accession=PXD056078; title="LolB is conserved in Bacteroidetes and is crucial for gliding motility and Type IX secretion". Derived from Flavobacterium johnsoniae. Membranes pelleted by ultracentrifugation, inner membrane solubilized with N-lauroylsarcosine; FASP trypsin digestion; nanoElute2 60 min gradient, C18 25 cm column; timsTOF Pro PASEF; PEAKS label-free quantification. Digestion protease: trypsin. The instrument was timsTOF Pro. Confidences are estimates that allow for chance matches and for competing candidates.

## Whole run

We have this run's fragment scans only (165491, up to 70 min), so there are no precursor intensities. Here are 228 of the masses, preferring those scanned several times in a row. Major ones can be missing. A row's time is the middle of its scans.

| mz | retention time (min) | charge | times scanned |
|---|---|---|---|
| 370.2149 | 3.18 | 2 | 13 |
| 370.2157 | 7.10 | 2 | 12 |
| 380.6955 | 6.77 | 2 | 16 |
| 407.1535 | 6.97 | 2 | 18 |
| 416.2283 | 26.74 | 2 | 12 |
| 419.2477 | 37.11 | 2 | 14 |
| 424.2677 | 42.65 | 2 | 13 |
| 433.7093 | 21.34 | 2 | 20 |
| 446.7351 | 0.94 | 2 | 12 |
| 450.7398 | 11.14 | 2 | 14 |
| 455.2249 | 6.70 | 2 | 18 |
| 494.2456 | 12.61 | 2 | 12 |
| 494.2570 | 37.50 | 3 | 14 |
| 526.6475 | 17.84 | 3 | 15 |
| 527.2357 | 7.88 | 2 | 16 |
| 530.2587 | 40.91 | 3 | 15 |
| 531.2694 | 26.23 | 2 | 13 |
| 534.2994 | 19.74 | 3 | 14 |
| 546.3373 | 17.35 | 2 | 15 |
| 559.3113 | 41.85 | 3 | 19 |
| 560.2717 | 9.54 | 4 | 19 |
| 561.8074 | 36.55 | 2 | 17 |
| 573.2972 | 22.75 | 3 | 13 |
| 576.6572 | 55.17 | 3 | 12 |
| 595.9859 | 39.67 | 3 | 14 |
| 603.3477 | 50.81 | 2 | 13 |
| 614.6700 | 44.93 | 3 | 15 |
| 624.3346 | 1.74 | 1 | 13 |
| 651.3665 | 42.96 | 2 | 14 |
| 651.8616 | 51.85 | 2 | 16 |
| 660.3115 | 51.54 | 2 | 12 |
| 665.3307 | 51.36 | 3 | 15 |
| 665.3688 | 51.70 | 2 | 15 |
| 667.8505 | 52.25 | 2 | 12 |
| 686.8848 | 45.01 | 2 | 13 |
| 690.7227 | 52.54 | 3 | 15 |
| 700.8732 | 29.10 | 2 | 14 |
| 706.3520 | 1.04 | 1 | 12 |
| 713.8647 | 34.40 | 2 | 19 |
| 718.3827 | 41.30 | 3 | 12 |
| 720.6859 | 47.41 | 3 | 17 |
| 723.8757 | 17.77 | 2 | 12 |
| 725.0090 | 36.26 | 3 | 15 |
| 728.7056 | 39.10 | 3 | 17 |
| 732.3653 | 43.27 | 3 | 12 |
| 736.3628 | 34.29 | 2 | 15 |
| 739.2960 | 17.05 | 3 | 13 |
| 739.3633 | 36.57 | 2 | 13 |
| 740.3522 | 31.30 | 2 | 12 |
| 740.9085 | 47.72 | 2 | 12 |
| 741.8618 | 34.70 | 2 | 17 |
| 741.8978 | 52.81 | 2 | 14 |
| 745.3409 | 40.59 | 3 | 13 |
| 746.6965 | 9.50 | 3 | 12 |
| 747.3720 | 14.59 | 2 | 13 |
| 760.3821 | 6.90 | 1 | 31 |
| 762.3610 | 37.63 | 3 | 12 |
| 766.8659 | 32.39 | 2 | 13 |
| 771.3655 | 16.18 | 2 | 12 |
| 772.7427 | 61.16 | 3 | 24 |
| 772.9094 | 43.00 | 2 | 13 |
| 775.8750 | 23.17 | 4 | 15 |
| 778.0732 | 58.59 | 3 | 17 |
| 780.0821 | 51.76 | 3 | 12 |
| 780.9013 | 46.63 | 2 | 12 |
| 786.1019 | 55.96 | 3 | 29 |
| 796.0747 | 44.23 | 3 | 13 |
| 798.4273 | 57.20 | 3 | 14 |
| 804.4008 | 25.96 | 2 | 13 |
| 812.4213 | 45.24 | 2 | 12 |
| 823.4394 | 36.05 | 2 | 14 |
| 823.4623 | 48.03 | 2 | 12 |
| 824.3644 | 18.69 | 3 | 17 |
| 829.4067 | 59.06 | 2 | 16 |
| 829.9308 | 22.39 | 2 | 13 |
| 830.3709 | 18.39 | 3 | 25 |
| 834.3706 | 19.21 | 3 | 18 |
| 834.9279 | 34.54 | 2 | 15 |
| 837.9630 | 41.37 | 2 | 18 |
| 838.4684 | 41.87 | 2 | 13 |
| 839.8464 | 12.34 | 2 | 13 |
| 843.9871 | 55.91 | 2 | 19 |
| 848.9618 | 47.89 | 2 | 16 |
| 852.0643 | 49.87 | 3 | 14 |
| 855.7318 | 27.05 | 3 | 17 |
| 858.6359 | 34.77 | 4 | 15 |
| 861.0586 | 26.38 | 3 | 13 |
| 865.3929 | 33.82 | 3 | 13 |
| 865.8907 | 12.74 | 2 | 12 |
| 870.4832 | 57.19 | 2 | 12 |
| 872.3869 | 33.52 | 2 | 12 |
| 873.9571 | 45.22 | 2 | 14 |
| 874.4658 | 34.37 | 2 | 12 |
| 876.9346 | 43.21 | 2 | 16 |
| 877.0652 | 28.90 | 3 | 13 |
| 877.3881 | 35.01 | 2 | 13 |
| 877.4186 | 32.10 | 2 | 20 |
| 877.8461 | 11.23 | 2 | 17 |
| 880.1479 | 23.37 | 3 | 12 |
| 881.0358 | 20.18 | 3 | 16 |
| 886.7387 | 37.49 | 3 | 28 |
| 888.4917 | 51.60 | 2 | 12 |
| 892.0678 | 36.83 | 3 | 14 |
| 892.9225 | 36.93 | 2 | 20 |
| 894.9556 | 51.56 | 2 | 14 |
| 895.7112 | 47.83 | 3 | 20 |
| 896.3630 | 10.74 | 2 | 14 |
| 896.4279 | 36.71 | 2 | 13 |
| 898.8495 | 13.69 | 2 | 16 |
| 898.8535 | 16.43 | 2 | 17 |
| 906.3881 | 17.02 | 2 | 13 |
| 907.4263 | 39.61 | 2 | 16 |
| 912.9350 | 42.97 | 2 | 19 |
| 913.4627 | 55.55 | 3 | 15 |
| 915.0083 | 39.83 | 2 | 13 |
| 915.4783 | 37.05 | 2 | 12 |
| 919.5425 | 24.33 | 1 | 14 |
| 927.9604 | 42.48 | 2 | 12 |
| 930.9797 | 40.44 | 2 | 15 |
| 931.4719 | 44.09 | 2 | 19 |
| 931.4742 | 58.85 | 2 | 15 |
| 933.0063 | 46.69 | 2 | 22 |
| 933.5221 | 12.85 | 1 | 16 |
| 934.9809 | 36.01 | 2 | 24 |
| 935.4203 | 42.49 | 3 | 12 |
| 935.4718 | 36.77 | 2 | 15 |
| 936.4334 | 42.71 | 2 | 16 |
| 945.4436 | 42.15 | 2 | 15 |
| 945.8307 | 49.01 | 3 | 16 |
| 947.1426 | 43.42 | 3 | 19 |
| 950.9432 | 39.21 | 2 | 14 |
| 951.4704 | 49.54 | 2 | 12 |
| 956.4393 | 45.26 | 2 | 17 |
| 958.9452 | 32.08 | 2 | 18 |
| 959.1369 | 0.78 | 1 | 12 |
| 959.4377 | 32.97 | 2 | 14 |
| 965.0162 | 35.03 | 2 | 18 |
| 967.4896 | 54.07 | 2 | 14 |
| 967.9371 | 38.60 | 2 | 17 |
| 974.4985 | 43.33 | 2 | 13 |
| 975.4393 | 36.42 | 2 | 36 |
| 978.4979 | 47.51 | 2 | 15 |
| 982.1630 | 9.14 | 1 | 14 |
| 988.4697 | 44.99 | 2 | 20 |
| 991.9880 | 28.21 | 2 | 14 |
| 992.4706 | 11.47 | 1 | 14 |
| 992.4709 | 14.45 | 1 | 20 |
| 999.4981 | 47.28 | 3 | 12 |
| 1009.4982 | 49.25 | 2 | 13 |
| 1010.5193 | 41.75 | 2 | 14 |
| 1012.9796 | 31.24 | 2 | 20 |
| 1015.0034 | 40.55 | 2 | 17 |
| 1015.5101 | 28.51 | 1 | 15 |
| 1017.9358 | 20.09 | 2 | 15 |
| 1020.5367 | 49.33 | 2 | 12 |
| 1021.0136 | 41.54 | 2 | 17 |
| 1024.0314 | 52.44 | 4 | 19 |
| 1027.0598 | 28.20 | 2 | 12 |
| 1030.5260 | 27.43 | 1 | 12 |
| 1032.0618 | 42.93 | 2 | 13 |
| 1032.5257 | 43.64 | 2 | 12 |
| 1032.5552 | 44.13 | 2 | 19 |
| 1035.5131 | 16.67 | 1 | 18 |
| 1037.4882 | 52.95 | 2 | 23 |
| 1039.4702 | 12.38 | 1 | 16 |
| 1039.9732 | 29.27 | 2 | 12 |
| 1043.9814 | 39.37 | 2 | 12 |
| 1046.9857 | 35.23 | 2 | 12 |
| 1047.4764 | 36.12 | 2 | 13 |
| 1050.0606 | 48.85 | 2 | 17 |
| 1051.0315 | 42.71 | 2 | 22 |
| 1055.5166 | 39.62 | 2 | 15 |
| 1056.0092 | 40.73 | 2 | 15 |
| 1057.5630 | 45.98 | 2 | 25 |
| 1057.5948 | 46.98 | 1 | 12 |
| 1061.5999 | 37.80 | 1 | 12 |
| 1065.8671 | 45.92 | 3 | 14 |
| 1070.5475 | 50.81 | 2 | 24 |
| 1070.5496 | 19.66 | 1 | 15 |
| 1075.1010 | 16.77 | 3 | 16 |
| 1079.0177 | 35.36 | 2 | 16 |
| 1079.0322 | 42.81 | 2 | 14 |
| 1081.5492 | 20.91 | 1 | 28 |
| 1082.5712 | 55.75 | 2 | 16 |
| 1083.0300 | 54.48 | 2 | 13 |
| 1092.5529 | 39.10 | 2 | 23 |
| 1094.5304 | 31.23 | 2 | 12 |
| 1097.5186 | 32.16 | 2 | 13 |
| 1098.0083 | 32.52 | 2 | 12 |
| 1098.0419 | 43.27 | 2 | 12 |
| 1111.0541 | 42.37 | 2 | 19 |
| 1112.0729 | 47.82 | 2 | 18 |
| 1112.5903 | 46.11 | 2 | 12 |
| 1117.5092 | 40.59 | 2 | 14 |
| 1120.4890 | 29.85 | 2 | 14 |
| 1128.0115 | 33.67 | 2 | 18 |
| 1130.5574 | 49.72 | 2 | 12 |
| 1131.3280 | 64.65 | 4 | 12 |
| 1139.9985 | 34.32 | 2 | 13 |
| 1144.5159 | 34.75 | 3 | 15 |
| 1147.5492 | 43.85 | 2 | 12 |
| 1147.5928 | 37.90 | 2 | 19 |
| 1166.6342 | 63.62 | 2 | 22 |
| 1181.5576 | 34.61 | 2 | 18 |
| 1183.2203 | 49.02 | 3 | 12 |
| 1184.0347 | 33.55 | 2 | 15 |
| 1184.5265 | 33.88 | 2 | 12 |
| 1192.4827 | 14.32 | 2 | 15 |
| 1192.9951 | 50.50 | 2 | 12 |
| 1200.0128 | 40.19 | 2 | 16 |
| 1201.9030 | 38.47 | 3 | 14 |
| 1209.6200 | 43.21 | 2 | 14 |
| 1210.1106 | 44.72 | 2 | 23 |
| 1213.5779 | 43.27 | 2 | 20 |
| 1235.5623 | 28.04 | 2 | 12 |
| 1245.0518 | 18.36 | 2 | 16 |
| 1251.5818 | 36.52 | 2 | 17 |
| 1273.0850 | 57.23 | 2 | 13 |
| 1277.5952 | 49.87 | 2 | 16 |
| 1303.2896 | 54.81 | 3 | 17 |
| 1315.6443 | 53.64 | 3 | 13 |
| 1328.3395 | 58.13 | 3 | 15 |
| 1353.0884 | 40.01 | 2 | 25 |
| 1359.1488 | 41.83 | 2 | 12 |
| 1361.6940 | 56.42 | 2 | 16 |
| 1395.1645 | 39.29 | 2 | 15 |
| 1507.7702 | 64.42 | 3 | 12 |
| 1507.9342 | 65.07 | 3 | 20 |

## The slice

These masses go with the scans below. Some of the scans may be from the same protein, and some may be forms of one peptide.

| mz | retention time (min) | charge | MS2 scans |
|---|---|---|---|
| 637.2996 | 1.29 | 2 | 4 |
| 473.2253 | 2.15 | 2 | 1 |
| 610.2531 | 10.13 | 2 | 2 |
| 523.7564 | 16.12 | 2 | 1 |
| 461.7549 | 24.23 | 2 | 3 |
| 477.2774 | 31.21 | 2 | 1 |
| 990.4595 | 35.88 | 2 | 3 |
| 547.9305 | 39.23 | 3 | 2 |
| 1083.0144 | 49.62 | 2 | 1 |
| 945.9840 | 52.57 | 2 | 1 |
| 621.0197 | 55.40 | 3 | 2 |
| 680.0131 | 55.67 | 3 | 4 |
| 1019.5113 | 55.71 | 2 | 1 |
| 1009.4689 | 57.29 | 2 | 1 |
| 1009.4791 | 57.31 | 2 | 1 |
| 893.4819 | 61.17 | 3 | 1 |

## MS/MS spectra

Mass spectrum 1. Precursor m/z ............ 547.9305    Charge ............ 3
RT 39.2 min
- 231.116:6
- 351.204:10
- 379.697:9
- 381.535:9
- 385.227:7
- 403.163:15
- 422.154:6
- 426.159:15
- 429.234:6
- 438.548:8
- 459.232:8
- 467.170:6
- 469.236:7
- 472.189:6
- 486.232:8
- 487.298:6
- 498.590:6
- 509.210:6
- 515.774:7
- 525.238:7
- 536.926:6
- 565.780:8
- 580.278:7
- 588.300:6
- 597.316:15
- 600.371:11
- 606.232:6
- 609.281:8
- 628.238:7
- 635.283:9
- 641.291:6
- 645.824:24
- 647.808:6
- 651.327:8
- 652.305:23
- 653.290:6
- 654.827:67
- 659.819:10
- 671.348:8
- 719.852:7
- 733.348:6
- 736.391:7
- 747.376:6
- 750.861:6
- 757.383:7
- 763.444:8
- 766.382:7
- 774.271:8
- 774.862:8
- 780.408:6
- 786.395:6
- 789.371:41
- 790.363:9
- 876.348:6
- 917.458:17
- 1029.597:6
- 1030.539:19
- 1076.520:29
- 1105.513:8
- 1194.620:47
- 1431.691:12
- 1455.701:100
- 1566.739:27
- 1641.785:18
First choice: GEFDYIKHWDFGK - confident
Source protein: Surface antigen (D15) (Fjoh_1464, A5FJW8)
Fragment matches: y_3 at 351.204; y_7²⁺ at 459.232; y_8²⁺ at 515.774; y_9-H2O²⁺ at 588.300; y_9²⁺ at 597.316; y_5-NH3 at 635.283; y_10-H2O²⁺ at 645.824; y_5 at 652.305; y_10²⁺ at 654.827; y_11-NH3²⁺ at 719.852; y_6 at 789.371; y_7 at 917.458; y_8 at 1030.539; y_11 at 1455.701; y_12-H2O at 1566.739

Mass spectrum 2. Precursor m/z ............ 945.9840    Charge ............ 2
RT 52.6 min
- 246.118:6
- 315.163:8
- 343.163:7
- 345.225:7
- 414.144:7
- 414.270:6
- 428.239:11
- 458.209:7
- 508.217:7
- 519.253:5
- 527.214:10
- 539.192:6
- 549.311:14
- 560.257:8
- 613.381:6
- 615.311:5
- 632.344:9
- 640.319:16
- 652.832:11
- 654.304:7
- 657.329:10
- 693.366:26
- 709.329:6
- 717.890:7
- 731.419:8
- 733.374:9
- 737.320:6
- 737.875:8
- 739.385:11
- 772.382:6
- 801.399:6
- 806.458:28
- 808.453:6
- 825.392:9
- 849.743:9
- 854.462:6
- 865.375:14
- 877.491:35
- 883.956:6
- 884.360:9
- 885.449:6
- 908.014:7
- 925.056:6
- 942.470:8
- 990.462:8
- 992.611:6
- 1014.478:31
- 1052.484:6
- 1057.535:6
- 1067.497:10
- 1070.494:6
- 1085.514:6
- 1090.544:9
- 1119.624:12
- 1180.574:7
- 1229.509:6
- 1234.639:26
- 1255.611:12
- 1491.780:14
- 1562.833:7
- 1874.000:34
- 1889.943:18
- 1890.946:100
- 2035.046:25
First choice: NSLNDLDEIALGSGFGLR - confident
Source protein: Surface antigen (D15) (Fjoh_1464, A5FJW8)
Fragment matches: b_3 at 315.163; LND internal at 343.163; y_3 at 345.225; b_5-NH3 at 527.214; y_5 at 549.311; b_6 at 657.329; y_7 at 693.366; y_8 at 806.458; y_9 at 877.491; b_8-NH3 at 884.360; b_9 at 1014.478; b_10-H2O at 1067.497; b_10 at 1085.514; y_11 at 1119.624; b_11-H2O at 1180.574; y_12 at 1234.639; b_12 at 1255.611

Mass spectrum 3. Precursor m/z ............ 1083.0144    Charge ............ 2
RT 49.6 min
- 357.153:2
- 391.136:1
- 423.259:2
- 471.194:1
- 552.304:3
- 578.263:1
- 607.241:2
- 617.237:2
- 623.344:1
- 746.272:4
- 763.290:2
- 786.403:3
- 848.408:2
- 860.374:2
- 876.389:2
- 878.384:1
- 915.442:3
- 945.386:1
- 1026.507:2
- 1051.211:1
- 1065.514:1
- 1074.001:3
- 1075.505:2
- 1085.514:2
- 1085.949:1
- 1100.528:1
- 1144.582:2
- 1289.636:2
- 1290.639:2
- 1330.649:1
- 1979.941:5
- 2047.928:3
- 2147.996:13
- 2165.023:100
First choice: NANGNYEIFNLEYAEYIK - confident
Source protein: Surface antigen (D15) (Fjoh_1464, A5FJW8)
Fragment matches: b_4 at 357.153; y_3 at 423.259; b_5 at 471.194; y_4 at 552.304; b_6-NH3 at 617.237; y_5 at 623.344; b_7-NH3 at 746.272; b_7 at 763.290; y_6 at 786.403; b_8 at 876.389; y_7 at 915.442; p-H2O²⁺ at 1074.001; y_10 at 1289.636; y_10 13C at 1290.639; y_16 at 1979.941; p at 2165.023

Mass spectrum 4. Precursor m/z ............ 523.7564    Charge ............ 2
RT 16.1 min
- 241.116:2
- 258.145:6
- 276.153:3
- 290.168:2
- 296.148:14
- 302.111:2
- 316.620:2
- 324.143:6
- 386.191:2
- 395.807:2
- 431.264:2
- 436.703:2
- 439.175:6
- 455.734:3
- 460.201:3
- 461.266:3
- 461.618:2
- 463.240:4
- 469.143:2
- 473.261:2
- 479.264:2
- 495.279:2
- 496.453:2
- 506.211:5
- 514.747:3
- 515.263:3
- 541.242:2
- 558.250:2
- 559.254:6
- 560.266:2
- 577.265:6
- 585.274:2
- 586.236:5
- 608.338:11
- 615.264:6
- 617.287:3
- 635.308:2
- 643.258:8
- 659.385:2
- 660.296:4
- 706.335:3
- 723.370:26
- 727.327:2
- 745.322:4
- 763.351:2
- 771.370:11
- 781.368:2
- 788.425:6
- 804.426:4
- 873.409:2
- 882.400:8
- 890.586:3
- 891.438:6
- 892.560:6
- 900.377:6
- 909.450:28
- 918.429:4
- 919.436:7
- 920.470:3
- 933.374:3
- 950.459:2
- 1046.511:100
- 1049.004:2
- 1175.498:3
First choice: HWDFGKEK - confident
Source protein: Surface antigen (D15) (Fjoh_1464, A5FJW8)
Fragment matches: y_2-H2O at 258.145; y_2 at 276.153; a_2 at 296.148; b_2 at 324.143; b_3 at 439.175; y_4 at 461.266; p-H2O²⁺ at 514.747; b_4 at 586.236; y_5 at 608.338; a_5 at 615.264; b_5 at 643.258; y_6-NH3 at 706.335; y_6 at 723.370; b_6 at 771.370; b_7-H2O at 882.400; y_7-H2O at 891.438; y_7 at 909.450

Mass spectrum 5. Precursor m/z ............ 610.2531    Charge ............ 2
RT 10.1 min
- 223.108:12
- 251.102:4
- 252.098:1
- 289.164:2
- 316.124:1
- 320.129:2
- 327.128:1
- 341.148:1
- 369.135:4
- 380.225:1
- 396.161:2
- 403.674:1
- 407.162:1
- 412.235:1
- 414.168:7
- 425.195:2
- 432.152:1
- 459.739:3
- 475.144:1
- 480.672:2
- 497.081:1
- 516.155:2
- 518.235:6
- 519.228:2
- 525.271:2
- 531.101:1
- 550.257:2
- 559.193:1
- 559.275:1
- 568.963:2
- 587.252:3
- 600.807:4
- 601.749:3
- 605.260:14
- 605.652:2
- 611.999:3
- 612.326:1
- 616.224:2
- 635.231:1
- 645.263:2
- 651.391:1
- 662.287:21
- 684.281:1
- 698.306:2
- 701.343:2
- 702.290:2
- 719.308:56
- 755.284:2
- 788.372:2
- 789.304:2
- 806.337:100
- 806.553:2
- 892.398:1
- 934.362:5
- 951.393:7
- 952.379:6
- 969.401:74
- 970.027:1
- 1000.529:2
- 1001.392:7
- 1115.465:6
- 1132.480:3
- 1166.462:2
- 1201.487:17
First choice: SYYSGGSNDNR - confident
Source protein: Surface antigen (D15) (Fjoh_1464, A5FJW8)
Fragment matches: a_2 at 223.108; b_2 at 251.102; y_2 at 289.164; GGSN internal at 316.124; b_3-H2O at 396.161; y_8²⁺ at 403.674; b_3 at 414.168; y_4 at 518.235; y_5-H2O at 587.252; p-NH3²⁺ at 601.749; y_5 at 605.260; y_6-NH3 at 645.263; y_6 at 662.287; y_7-NH3 at 702.290; y_7 at 719.308; y_8-NH3 at 789.304; y_8 at 806.337; y_9-H2O at 951.393; y_9-NH3 at 952.379; y_9 at 969.401; y_10 at 1132.480

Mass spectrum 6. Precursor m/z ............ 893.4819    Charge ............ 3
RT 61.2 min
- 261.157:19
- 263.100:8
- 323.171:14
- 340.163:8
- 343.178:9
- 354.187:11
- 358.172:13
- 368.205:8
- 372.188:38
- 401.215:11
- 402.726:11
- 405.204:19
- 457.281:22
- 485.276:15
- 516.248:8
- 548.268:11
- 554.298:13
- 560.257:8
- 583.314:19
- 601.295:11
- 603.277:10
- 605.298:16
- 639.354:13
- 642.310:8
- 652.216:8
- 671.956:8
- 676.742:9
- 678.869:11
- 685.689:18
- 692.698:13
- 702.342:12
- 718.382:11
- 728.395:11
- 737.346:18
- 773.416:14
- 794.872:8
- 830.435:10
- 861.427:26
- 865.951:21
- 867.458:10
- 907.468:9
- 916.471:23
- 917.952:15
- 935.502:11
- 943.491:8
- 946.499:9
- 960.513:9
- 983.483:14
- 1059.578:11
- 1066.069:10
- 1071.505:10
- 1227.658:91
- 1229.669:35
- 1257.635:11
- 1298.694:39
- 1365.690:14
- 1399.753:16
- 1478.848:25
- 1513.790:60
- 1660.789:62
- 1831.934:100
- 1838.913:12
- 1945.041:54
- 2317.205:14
First choice: no confident match

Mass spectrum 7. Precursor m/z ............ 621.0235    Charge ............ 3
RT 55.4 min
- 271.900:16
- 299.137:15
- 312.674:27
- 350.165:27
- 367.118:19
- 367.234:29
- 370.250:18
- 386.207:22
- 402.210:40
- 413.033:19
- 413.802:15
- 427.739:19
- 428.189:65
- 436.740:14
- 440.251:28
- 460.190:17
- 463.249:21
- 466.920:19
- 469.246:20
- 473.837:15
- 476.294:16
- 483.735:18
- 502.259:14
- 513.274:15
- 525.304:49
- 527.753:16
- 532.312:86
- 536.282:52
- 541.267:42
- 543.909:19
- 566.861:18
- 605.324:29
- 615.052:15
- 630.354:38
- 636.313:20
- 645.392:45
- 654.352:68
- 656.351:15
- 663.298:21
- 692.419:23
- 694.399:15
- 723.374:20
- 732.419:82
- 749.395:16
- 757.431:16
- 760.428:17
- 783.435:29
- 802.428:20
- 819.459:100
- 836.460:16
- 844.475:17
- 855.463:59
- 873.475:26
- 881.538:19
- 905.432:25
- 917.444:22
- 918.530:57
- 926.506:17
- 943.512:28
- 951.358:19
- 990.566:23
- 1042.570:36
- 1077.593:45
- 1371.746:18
First choice: IESAGTLLSAVSSIGNLTK - fairly confident
Source protein: Surface antigen (D15) (Fjoh_1464, A5FJW8)
Fragment matches: GNLT internal at 386.207; y_5 at 532.312; b_6-H2O at 541.267; y_6 at 645.392; b_7-H2O at 654.352; y_7 at 732.419; y_16-H2O²⁺ at 757.431; y_8-NH3 at 802.428; y_8 at 819.459; y_9 at 918.530; b_10 at 943.512; b_11 at 1042.570

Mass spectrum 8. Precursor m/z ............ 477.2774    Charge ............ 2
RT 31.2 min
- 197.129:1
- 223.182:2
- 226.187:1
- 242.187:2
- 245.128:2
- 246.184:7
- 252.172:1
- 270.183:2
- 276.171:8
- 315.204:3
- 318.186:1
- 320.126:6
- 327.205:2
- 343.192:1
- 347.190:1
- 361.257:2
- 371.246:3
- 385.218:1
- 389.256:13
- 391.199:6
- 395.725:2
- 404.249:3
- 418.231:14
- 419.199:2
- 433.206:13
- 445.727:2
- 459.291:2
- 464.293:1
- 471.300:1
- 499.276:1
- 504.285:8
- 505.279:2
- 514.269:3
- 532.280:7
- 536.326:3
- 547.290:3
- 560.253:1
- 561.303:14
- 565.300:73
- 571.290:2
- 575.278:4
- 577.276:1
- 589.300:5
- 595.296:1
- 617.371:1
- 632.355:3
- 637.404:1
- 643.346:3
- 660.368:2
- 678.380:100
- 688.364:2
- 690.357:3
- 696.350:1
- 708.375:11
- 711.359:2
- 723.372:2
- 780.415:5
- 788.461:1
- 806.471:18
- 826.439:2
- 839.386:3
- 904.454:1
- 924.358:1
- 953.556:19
First choice: FKIFGDVK - confident
Source protein: Surface antigen (D15) (Fjoh_1464, A5FJW8)
Fragment matches: KI internal at 242.187; y_2 at 246.184; b_2 at 276.171; FGD internal at 320.126; a_3 at 361.257; b_3-H2O at 371.246; b_3 at 389.256; y_4 at 418.231; b_4 at 536.326; y_5-H2O at 547.290; y_5 at 565.300; y_6-H2O at 660.368; y_6 at 678.380; b_6-H2O at 690.357; b_6 at 708.375; y_7-H2O at 788.461; y_7 at 806.471

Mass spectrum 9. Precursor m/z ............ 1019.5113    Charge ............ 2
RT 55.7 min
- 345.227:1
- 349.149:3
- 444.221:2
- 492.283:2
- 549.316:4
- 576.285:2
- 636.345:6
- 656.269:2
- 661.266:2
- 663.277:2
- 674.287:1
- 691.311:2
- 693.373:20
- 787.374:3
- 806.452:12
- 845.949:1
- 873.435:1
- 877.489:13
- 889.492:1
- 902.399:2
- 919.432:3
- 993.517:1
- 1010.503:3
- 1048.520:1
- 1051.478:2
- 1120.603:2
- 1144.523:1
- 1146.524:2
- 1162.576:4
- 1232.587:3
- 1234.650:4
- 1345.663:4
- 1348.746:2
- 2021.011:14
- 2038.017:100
Against scan 2, the neutral mass is about 147.05 Da heavier. Recurring here: that scan's y_3, y_5, y_7, y_8, y_9 and y_12. Shifted by that mass: that scan's b_10 to 1232.587 (b_11 here).
First choice: FNSLNDLDEIALGSGFGLR - confident
Source protein: Surface antigen (D15) (Fjoh_1464, A5FJW8)
Fragment matches: y_3 at 345.227; b_3 at 349.149; b_4-H2O at 444.221; y_5 at 549.316; b_5 at 576.285; y_6 at 636.345; b_6-NH3 at 674.287; b_6 at 691.311; y_7 at 693.373; b_7-NH3 at 787.374; y_8 at 806.452; y_9 at 877.489; b_8-NH3 at 902.399; b_8 at 919.432; p-H2O²⁺ at 1010.503; b_10-NH3 at 1144.523; b_11 at 1232.587; y_12 at 1234.650; b_12 at 1345.663

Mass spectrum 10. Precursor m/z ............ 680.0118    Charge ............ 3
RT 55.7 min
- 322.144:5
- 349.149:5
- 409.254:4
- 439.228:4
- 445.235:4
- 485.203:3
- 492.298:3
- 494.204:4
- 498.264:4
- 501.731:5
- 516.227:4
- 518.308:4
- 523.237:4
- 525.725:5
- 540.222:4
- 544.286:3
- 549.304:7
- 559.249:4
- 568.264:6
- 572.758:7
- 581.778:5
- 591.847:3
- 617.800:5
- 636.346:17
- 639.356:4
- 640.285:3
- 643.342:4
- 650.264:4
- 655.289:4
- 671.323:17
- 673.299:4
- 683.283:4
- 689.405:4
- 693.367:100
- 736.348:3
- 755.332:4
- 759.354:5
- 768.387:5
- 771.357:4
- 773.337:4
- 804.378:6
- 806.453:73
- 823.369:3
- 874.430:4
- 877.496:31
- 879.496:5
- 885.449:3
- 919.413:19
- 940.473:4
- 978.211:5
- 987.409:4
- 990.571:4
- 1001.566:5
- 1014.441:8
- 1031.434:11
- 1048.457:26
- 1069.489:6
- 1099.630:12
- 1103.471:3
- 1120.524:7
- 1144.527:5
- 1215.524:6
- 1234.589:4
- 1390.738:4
The same neutral mass as scan 9, in a different charge state and at about the same time. Recurring here: that scan's b_3, b_8, y_5, y_6, y_7, y_8 and y_9.
First choice: FNSLNDLDEIALGSGFGLR - confident
Source protein: Surface antigen (D15) (Fjoh_1464, A5FJW8)
Fragment matches: b_3 at 349.149; y_4 at 492.298; y_5 at 549.304; b_5-NH3 at 559.249; y_6 at 636.346; b_6-H2O at 673.299; y_7 at 693.367; b_7 at 804.378; y_8 at 806.453; y_9 at 877.496; b_8 at 919.413; y_10 at 990.571; b_9-NH3 at 1031.434; b_9 at 1048.457; b_10-NH3 at 1144.527

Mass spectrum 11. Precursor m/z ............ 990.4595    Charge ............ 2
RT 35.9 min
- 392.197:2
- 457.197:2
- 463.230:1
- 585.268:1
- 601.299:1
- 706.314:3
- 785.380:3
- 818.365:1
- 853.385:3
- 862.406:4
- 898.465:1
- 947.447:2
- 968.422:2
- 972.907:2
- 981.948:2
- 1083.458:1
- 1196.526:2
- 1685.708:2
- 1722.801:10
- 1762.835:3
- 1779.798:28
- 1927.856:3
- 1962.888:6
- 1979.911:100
First choice: SLGPGSTNALNDFNEANMK - confident
Source protein: Surface antigen (D15) (Fjoh_1464, A5FJW8)
Fragment matches: y_3 at 392.197; y_4 at 463.230; y_6 at 706.314; b_9 at 785.380; y_7 at 853.385; b_10 at 898.465; y_8 at 968.422; p-NH3²⁺ at 981.948; b_17-NH3 at 1685.708; y_16 at 1722.801; y_17 at 1779.798; p at 1979.911

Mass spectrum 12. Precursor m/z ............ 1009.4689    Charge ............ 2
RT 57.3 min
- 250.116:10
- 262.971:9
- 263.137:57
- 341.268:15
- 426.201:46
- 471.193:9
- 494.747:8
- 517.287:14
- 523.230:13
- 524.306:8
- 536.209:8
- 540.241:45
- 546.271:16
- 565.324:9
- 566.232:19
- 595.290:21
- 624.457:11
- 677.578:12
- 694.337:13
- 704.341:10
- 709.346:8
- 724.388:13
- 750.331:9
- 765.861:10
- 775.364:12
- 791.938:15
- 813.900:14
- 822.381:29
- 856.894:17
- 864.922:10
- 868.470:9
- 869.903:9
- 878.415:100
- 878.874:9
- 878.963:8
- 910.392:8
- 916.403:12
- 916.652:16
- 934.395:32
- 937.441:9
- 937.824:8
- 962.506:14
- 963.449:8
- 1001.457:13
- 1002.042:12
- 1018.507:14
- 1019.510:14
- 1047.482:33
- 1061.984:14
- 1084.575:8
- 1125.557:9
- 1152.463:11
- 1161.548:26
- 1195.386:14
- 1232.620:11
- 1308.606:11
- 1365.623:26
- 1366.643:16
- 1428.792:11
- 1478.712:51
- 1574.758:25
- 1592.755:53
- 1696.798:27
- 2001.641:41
First choice: EYNFGHSVLNFGINYPF - confident
Source protein: Surface antigen (D15) (Fjoh_1464, A5FJW8)
Fragment matches: y_2 at 263.137; y_3 at 426.201; b_4-H2O at 536.209; y_4 at 540.241; b_15-NH3²⁺ at 869.903; b_15²⁺ at 878.415; b_8-H2O at 916.403; b_8 at 934.395; b_9 at 1047.482; b_10 at 1161.548; b_11 at 1308.606; b_12 at 1365.623; b_13 at 1478.712; b_14-H2O at 1574.758; b_14 at 1592.755

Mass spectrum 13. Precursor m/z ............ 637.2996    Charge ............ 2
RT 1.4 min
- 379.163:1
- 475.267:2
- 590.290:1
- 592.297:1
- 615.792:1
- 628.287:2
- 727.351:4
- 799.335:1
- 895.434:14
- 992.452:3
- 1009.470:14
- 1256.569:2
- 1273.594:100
First choice: TYNPAHDKGDR - confident
Source protein: Surface antigen (D15) (Fjoh_1464, A5FJW8)
Fragment matches: b_3 at 379.163; y_4 at 475.267; y_5 at 590.290; p-H2O²⁺ at 628.287; y_6 at 727.351; b_7 at 799.335; y_8 at 895.434; y_9-NH3 at 992.452; y_9 at 1009.470; p at 1273.594

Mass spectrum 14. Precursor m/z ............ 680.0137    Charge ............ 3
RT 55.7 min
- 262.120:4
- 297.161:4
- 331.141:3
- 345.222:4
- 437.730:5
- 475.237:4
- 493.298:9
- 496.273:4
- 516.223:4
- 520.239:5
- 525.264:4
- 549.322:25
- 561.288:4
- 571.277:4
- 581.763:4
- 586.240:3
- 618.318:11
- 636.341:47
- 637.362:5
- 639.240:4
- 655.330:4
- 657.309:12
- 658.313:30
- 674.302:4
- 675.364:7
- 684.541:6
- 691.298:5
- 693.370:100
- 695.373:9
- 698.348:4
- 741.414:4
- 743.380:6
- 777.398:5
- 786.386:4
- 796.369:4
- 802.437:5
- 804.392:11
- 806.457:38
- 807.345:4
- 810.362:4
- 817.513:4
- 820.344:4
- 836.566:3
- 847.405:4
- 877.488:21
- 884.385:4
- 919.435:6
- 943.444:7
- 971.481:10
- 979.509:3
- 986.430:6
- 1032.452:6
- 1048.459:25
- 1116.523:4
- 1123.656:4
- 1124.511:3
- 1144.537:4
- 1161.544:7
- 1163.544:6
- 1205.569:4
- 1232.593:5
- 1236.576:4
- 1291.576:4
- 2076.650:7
Same precursor as scan 10 and at about the same time. Recurring here: that scan's b_7, b_9, y_6, y_7, y_8 and y_9.
First choice: FNSLNDLDEIALGSGFGLR - confident
Source protein: Surface antigen (D15) (Fjoh_1464, A5FJW8)
Fragment matches: b_2 at 262.120; b_3-H2O at 331.141; y_3 at 345.222; y_5 at 549.322; y_6 at 636.341; y_7-H2O at 675.364; b_6 at 691.298; y_7 at 693.370; b_7-H2O at 786.386; b_7 at 804.392; y_8 at 806.457; y_9 at 877.488; b_9 at 1048.459; b_10-NH3 at 1144.537; b_10 at 1161.544; b_11 at 1232.593

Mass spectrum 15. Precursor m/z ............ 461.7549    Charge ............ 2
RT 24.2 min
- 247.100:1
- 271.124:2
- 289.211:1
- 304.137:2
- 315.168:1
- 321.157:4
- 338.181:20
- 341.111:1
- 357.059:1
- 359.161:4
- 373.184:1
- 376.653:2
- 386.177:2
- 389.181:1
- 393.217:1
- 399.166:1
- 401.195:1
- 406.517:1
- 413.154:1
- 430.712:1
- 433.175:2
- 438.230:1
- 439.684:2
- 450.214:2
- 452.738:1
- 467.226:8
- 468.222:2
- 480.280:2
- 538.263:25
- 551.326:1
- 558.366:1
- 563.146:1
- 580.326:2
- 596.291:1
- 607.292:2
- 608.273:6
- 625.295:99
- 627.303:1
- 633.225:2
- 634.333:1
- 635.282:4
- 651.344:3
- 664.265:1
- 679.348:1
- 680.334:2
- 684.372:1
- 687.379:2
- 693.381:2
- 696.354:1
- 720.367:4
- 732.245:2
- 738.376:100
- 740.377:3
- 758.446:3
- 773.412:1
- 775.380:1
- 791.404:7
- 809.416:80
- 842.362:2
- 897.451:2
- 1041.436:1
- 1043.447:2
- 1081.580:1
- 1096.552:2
First choice: IALSAEYR - confident
Source protein: Surface antigen (D15) (Fjoh_1464, A5FJW8)
Fragment matches: y_2-NH3 at 321.157; y_2 at 338.181; y_3 at 467.226; y_4 at 538.263; y_5-NH3 at 608.273; y_5 at 625.295; y_6-H2O at 720.367; y_6 at 738.376; y_7-H2O at 791.404; y_7 at 809.416

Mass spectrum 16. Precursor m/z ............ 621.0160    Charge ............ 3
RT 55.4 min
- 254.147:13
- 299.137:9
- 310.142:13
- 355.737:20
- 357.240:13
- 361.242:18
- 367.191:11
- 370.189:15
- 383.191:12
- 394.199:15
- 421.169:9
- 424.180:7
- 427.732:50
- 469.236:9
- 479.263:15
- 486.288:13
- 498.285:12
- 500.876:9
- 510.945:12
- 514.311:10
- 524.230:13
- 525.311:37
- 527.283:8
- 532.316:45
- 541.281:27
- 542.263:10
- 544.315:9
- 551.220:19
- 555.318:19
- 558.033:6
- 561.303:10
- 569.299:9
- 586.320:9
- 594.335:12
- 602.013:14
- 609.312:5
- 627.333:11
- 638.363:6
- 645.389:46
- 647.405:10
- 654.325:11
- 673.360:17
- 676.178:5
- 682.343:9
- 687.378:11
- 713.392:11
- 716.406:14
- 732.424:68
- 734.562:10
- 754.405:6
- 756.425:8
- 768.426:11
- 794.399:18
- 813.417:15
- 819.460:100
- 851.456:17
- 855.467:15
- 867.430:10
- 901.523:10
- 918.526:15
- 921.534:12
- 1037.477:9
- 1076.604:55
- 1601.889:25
Same precursor as scan 7 and at about the same time. Recurring here: scan 7's y_5, y_6, y_7, y_8 and y_9.
First choice: IESAGTLLSAVSSIGNLTK - fairly confident
Source protein: Surface antigen (D15) (Fjoh_1464, A5FJW8)
Fragment matches: y_3 at 361.242; b_4-H2O at 383.191; y_10-H2O²⁺ at 486.288; y_5 at 532.316; y_6 at 645.389; y_7 at 732.424; y_8 at 819.460; y_9 at 918.526; y_11 at 1076.604; y_17-NH3 at 1601.889

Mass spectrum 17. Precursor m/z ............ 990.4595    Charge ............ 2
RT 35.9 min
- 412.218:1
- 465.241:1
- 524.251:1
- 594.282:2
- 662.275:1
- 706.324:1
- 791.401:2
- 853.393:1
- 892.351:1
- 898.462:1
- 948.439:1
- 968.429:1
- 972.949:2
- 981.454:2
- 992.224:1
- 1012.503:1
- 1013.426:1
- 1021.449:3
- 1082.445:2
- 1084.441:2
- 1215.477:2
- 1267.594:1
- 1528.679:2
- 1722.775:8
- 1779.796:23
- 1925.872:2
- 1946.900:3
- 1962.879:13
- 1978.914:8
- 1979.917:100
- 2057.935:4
Same precursor as scan 11 and at about the same time. Shared peaks include scan 11's b_10, y_6, y_7, y_8, y_16 and y_17.
First choice: SLGPGSTNALNDFNEANMK - fairly confident
Source protein: Surface antigen (D15) (Fjoh_1464, A5FJW8)
Fragment matches: b_5 at 412.218; y_6 at 706.324; y_7 at 853.393; b_10 at 898.462; y_8 at 968.429; p-H2O²⁺ at 981.454; b_11 at 1012.503; y_9 at 1082.445; y_16 at 1722.775; y_17 at 1779.796; p at 1979.917

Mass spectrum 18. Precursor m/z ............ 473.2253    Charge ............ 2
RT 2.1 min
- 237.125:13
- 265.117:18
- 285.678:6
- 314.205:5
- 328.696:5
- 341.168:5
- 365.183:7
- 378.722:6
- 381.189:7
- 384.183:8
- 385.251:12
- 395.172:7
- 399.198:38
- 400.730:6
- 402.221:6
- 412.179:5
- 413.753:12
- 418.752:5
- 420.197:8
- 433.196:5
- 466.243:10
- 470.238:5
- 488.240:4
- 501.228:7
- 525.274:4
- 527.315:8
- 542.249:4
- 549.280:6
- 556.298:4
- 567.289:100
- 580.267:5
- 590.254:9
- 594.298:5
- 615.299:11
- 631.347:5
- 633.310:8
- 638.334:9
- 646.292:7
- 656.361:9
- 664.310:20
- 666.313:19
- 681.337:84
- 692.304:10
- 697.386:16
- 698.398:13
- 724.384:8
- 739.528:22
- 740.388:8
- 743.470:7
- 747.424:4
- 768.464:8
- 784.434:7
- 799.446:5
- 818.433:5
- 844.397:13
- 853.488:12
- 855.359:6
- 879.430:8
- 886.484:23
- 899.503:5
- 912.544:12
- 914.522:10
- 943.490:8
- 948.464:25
Compared with scan 13, the neutral mass is about 328.15 Da lighter. Moved by the same mass: scan 13's y_6 to 399.198 (y_3 here), y_8 to 567.289 (y_5 here), y_9 to 681.337 (y_6 here).
First choice: TYNPAHDK - confident
Source protein: Surface antigen (D15) (Fjoh_1464, A5FJW8)
Fragment matches: a_2 at 237.125; b_2 at 265.117; y_6²⁺ at 341.168; y_3-H2O at 381.189; y_3 at 399.198; NPAH internal at 420.197; y_4 at 470.238; y_5-H2O at 549.280; y_5 at 567.289; y_6-NH3 at 664.310; y_6 at 681.337; y_7 at 844.397

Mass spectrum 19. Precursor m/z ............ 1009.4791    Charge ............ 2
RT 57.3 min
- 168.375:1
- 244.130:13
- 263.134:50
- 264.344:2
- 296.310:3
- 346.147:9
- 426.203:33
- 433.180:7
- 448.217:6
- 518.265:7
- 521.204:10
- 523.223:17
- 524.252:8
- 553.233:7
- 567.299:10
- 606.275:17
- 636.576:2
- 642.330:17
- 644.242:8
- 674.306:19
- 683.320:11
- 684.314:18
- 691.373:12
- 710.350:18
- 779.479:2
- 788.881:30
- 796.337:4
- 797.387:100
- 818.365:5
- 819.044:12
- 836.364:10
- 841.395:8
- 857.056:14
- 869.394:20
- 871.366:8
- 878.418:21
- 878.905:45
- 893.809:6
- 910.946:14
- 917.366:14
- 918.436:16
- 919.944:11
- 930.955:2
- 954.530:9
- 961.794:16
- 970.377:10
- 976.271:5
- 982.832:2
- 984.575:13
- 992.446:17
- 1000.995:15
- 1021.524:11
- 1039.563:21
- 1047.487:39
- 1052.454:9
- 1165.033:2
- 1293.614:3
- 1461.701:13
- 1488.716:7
Same precursor as scan 12 and at about the same time. Recurring here: that scan's b_9, b_15²⁺, y_2 and y_3.
First choice: EYNFGHSVLNFGINYPF - fairly confident
Source protein: Surface antigen (D15) (Fjoh_1464, A5FJW8)
Fragment matches: y_2 at 263.134; y_3 at 426.203; GINY internal at 448.217; y_4-NH3 at 523.223; b_9²⁺ at 524.252; b_12-H2O²⁺ at 674.306; b_12²⁺ at 683.320; y_6 at 710.350; y_14-H2O²⁺ at 797.387; b_15-H2O²⁺ at 869.394; b_15²⁺ at 878.418; b_8-NH3 at 917.366; b_16-NH3²⁺ at 918.436; b_9 at 1047.487; b_13-NH3 at 1461.701

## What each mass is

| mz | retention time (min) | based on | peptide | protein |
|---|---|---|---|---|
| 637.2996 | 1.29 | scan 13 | TYNPAHDKGDR | Surface antigen (D15) (A5FJW8) |
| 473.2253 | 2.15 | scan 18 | TYNPAHDK | Surface antigen (D15) (A5FJW8) |
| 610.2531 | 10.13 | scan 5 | SYYSGGSNDNR | Surface antigen (D15) (A5FJW8) |
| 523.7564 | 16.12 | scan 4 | HWDFGKEK | Surface antigen (D15) (A5FJW8) |
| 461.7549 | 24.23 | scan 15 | IALSAEYR | Surface antigen (D15) (A5FJW8) |
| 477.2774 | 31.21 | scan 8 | FKIFGDVK | Surface antigen (D15) (A5FJW8) |
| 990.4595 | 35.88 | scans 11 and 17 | SLGPGSTNALNDFNEANMK | Surface antigen (D15) (A5FJW8) |
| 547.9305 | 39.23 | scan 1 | GEFDYIKHWDFGK | Surface antigen (D15) (A5FJW8) |
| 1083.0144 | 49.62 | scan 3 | NANGNYEIFNLEYAEYIK | Surface antigen (D15) (A5FJW8) |
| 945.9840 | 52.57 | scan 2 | NSLNDLDEIALGSGFGLR | Surface antigen (D15) (A5FJW8) |
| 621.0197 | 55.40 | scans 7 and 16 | IESAGTLLSAVSSIGNLTK | Surface antigen (D15) (A5FJW8) |
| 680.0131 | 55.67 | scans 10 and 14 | FNSLNDLDEIALGSGFGLR | Surface antigen (D15) (A5FJW8) |
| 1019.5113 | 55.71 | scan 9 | FNSLNDLDEIALGSGFGLR | Surface antigen (D15) (A5FJW8) |
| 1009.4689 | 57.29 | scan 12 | EYNFGHSVLNFGINYPF | Surface antigen (D15) (A5FJW8) |
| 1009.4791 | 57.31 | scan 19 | EYNFGHSVLNFGINYPF | Surface antigen (D15) (A5FJW8) |
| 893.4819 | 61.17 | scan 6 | unknown | - |

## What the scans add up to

- Scans 1, 2, 3, 4, 5, 7, 8, 9, 10, 11, 12, 13, 14, 15, 16, 17, 18 and 19: 13 peptides of Surface antigen (D15) (Fjoh_1464, A5FJW8). These scans cover residues 637-688, 713-723, 729-763, 787-805, 821-831 and 835-851 of its 851 residues.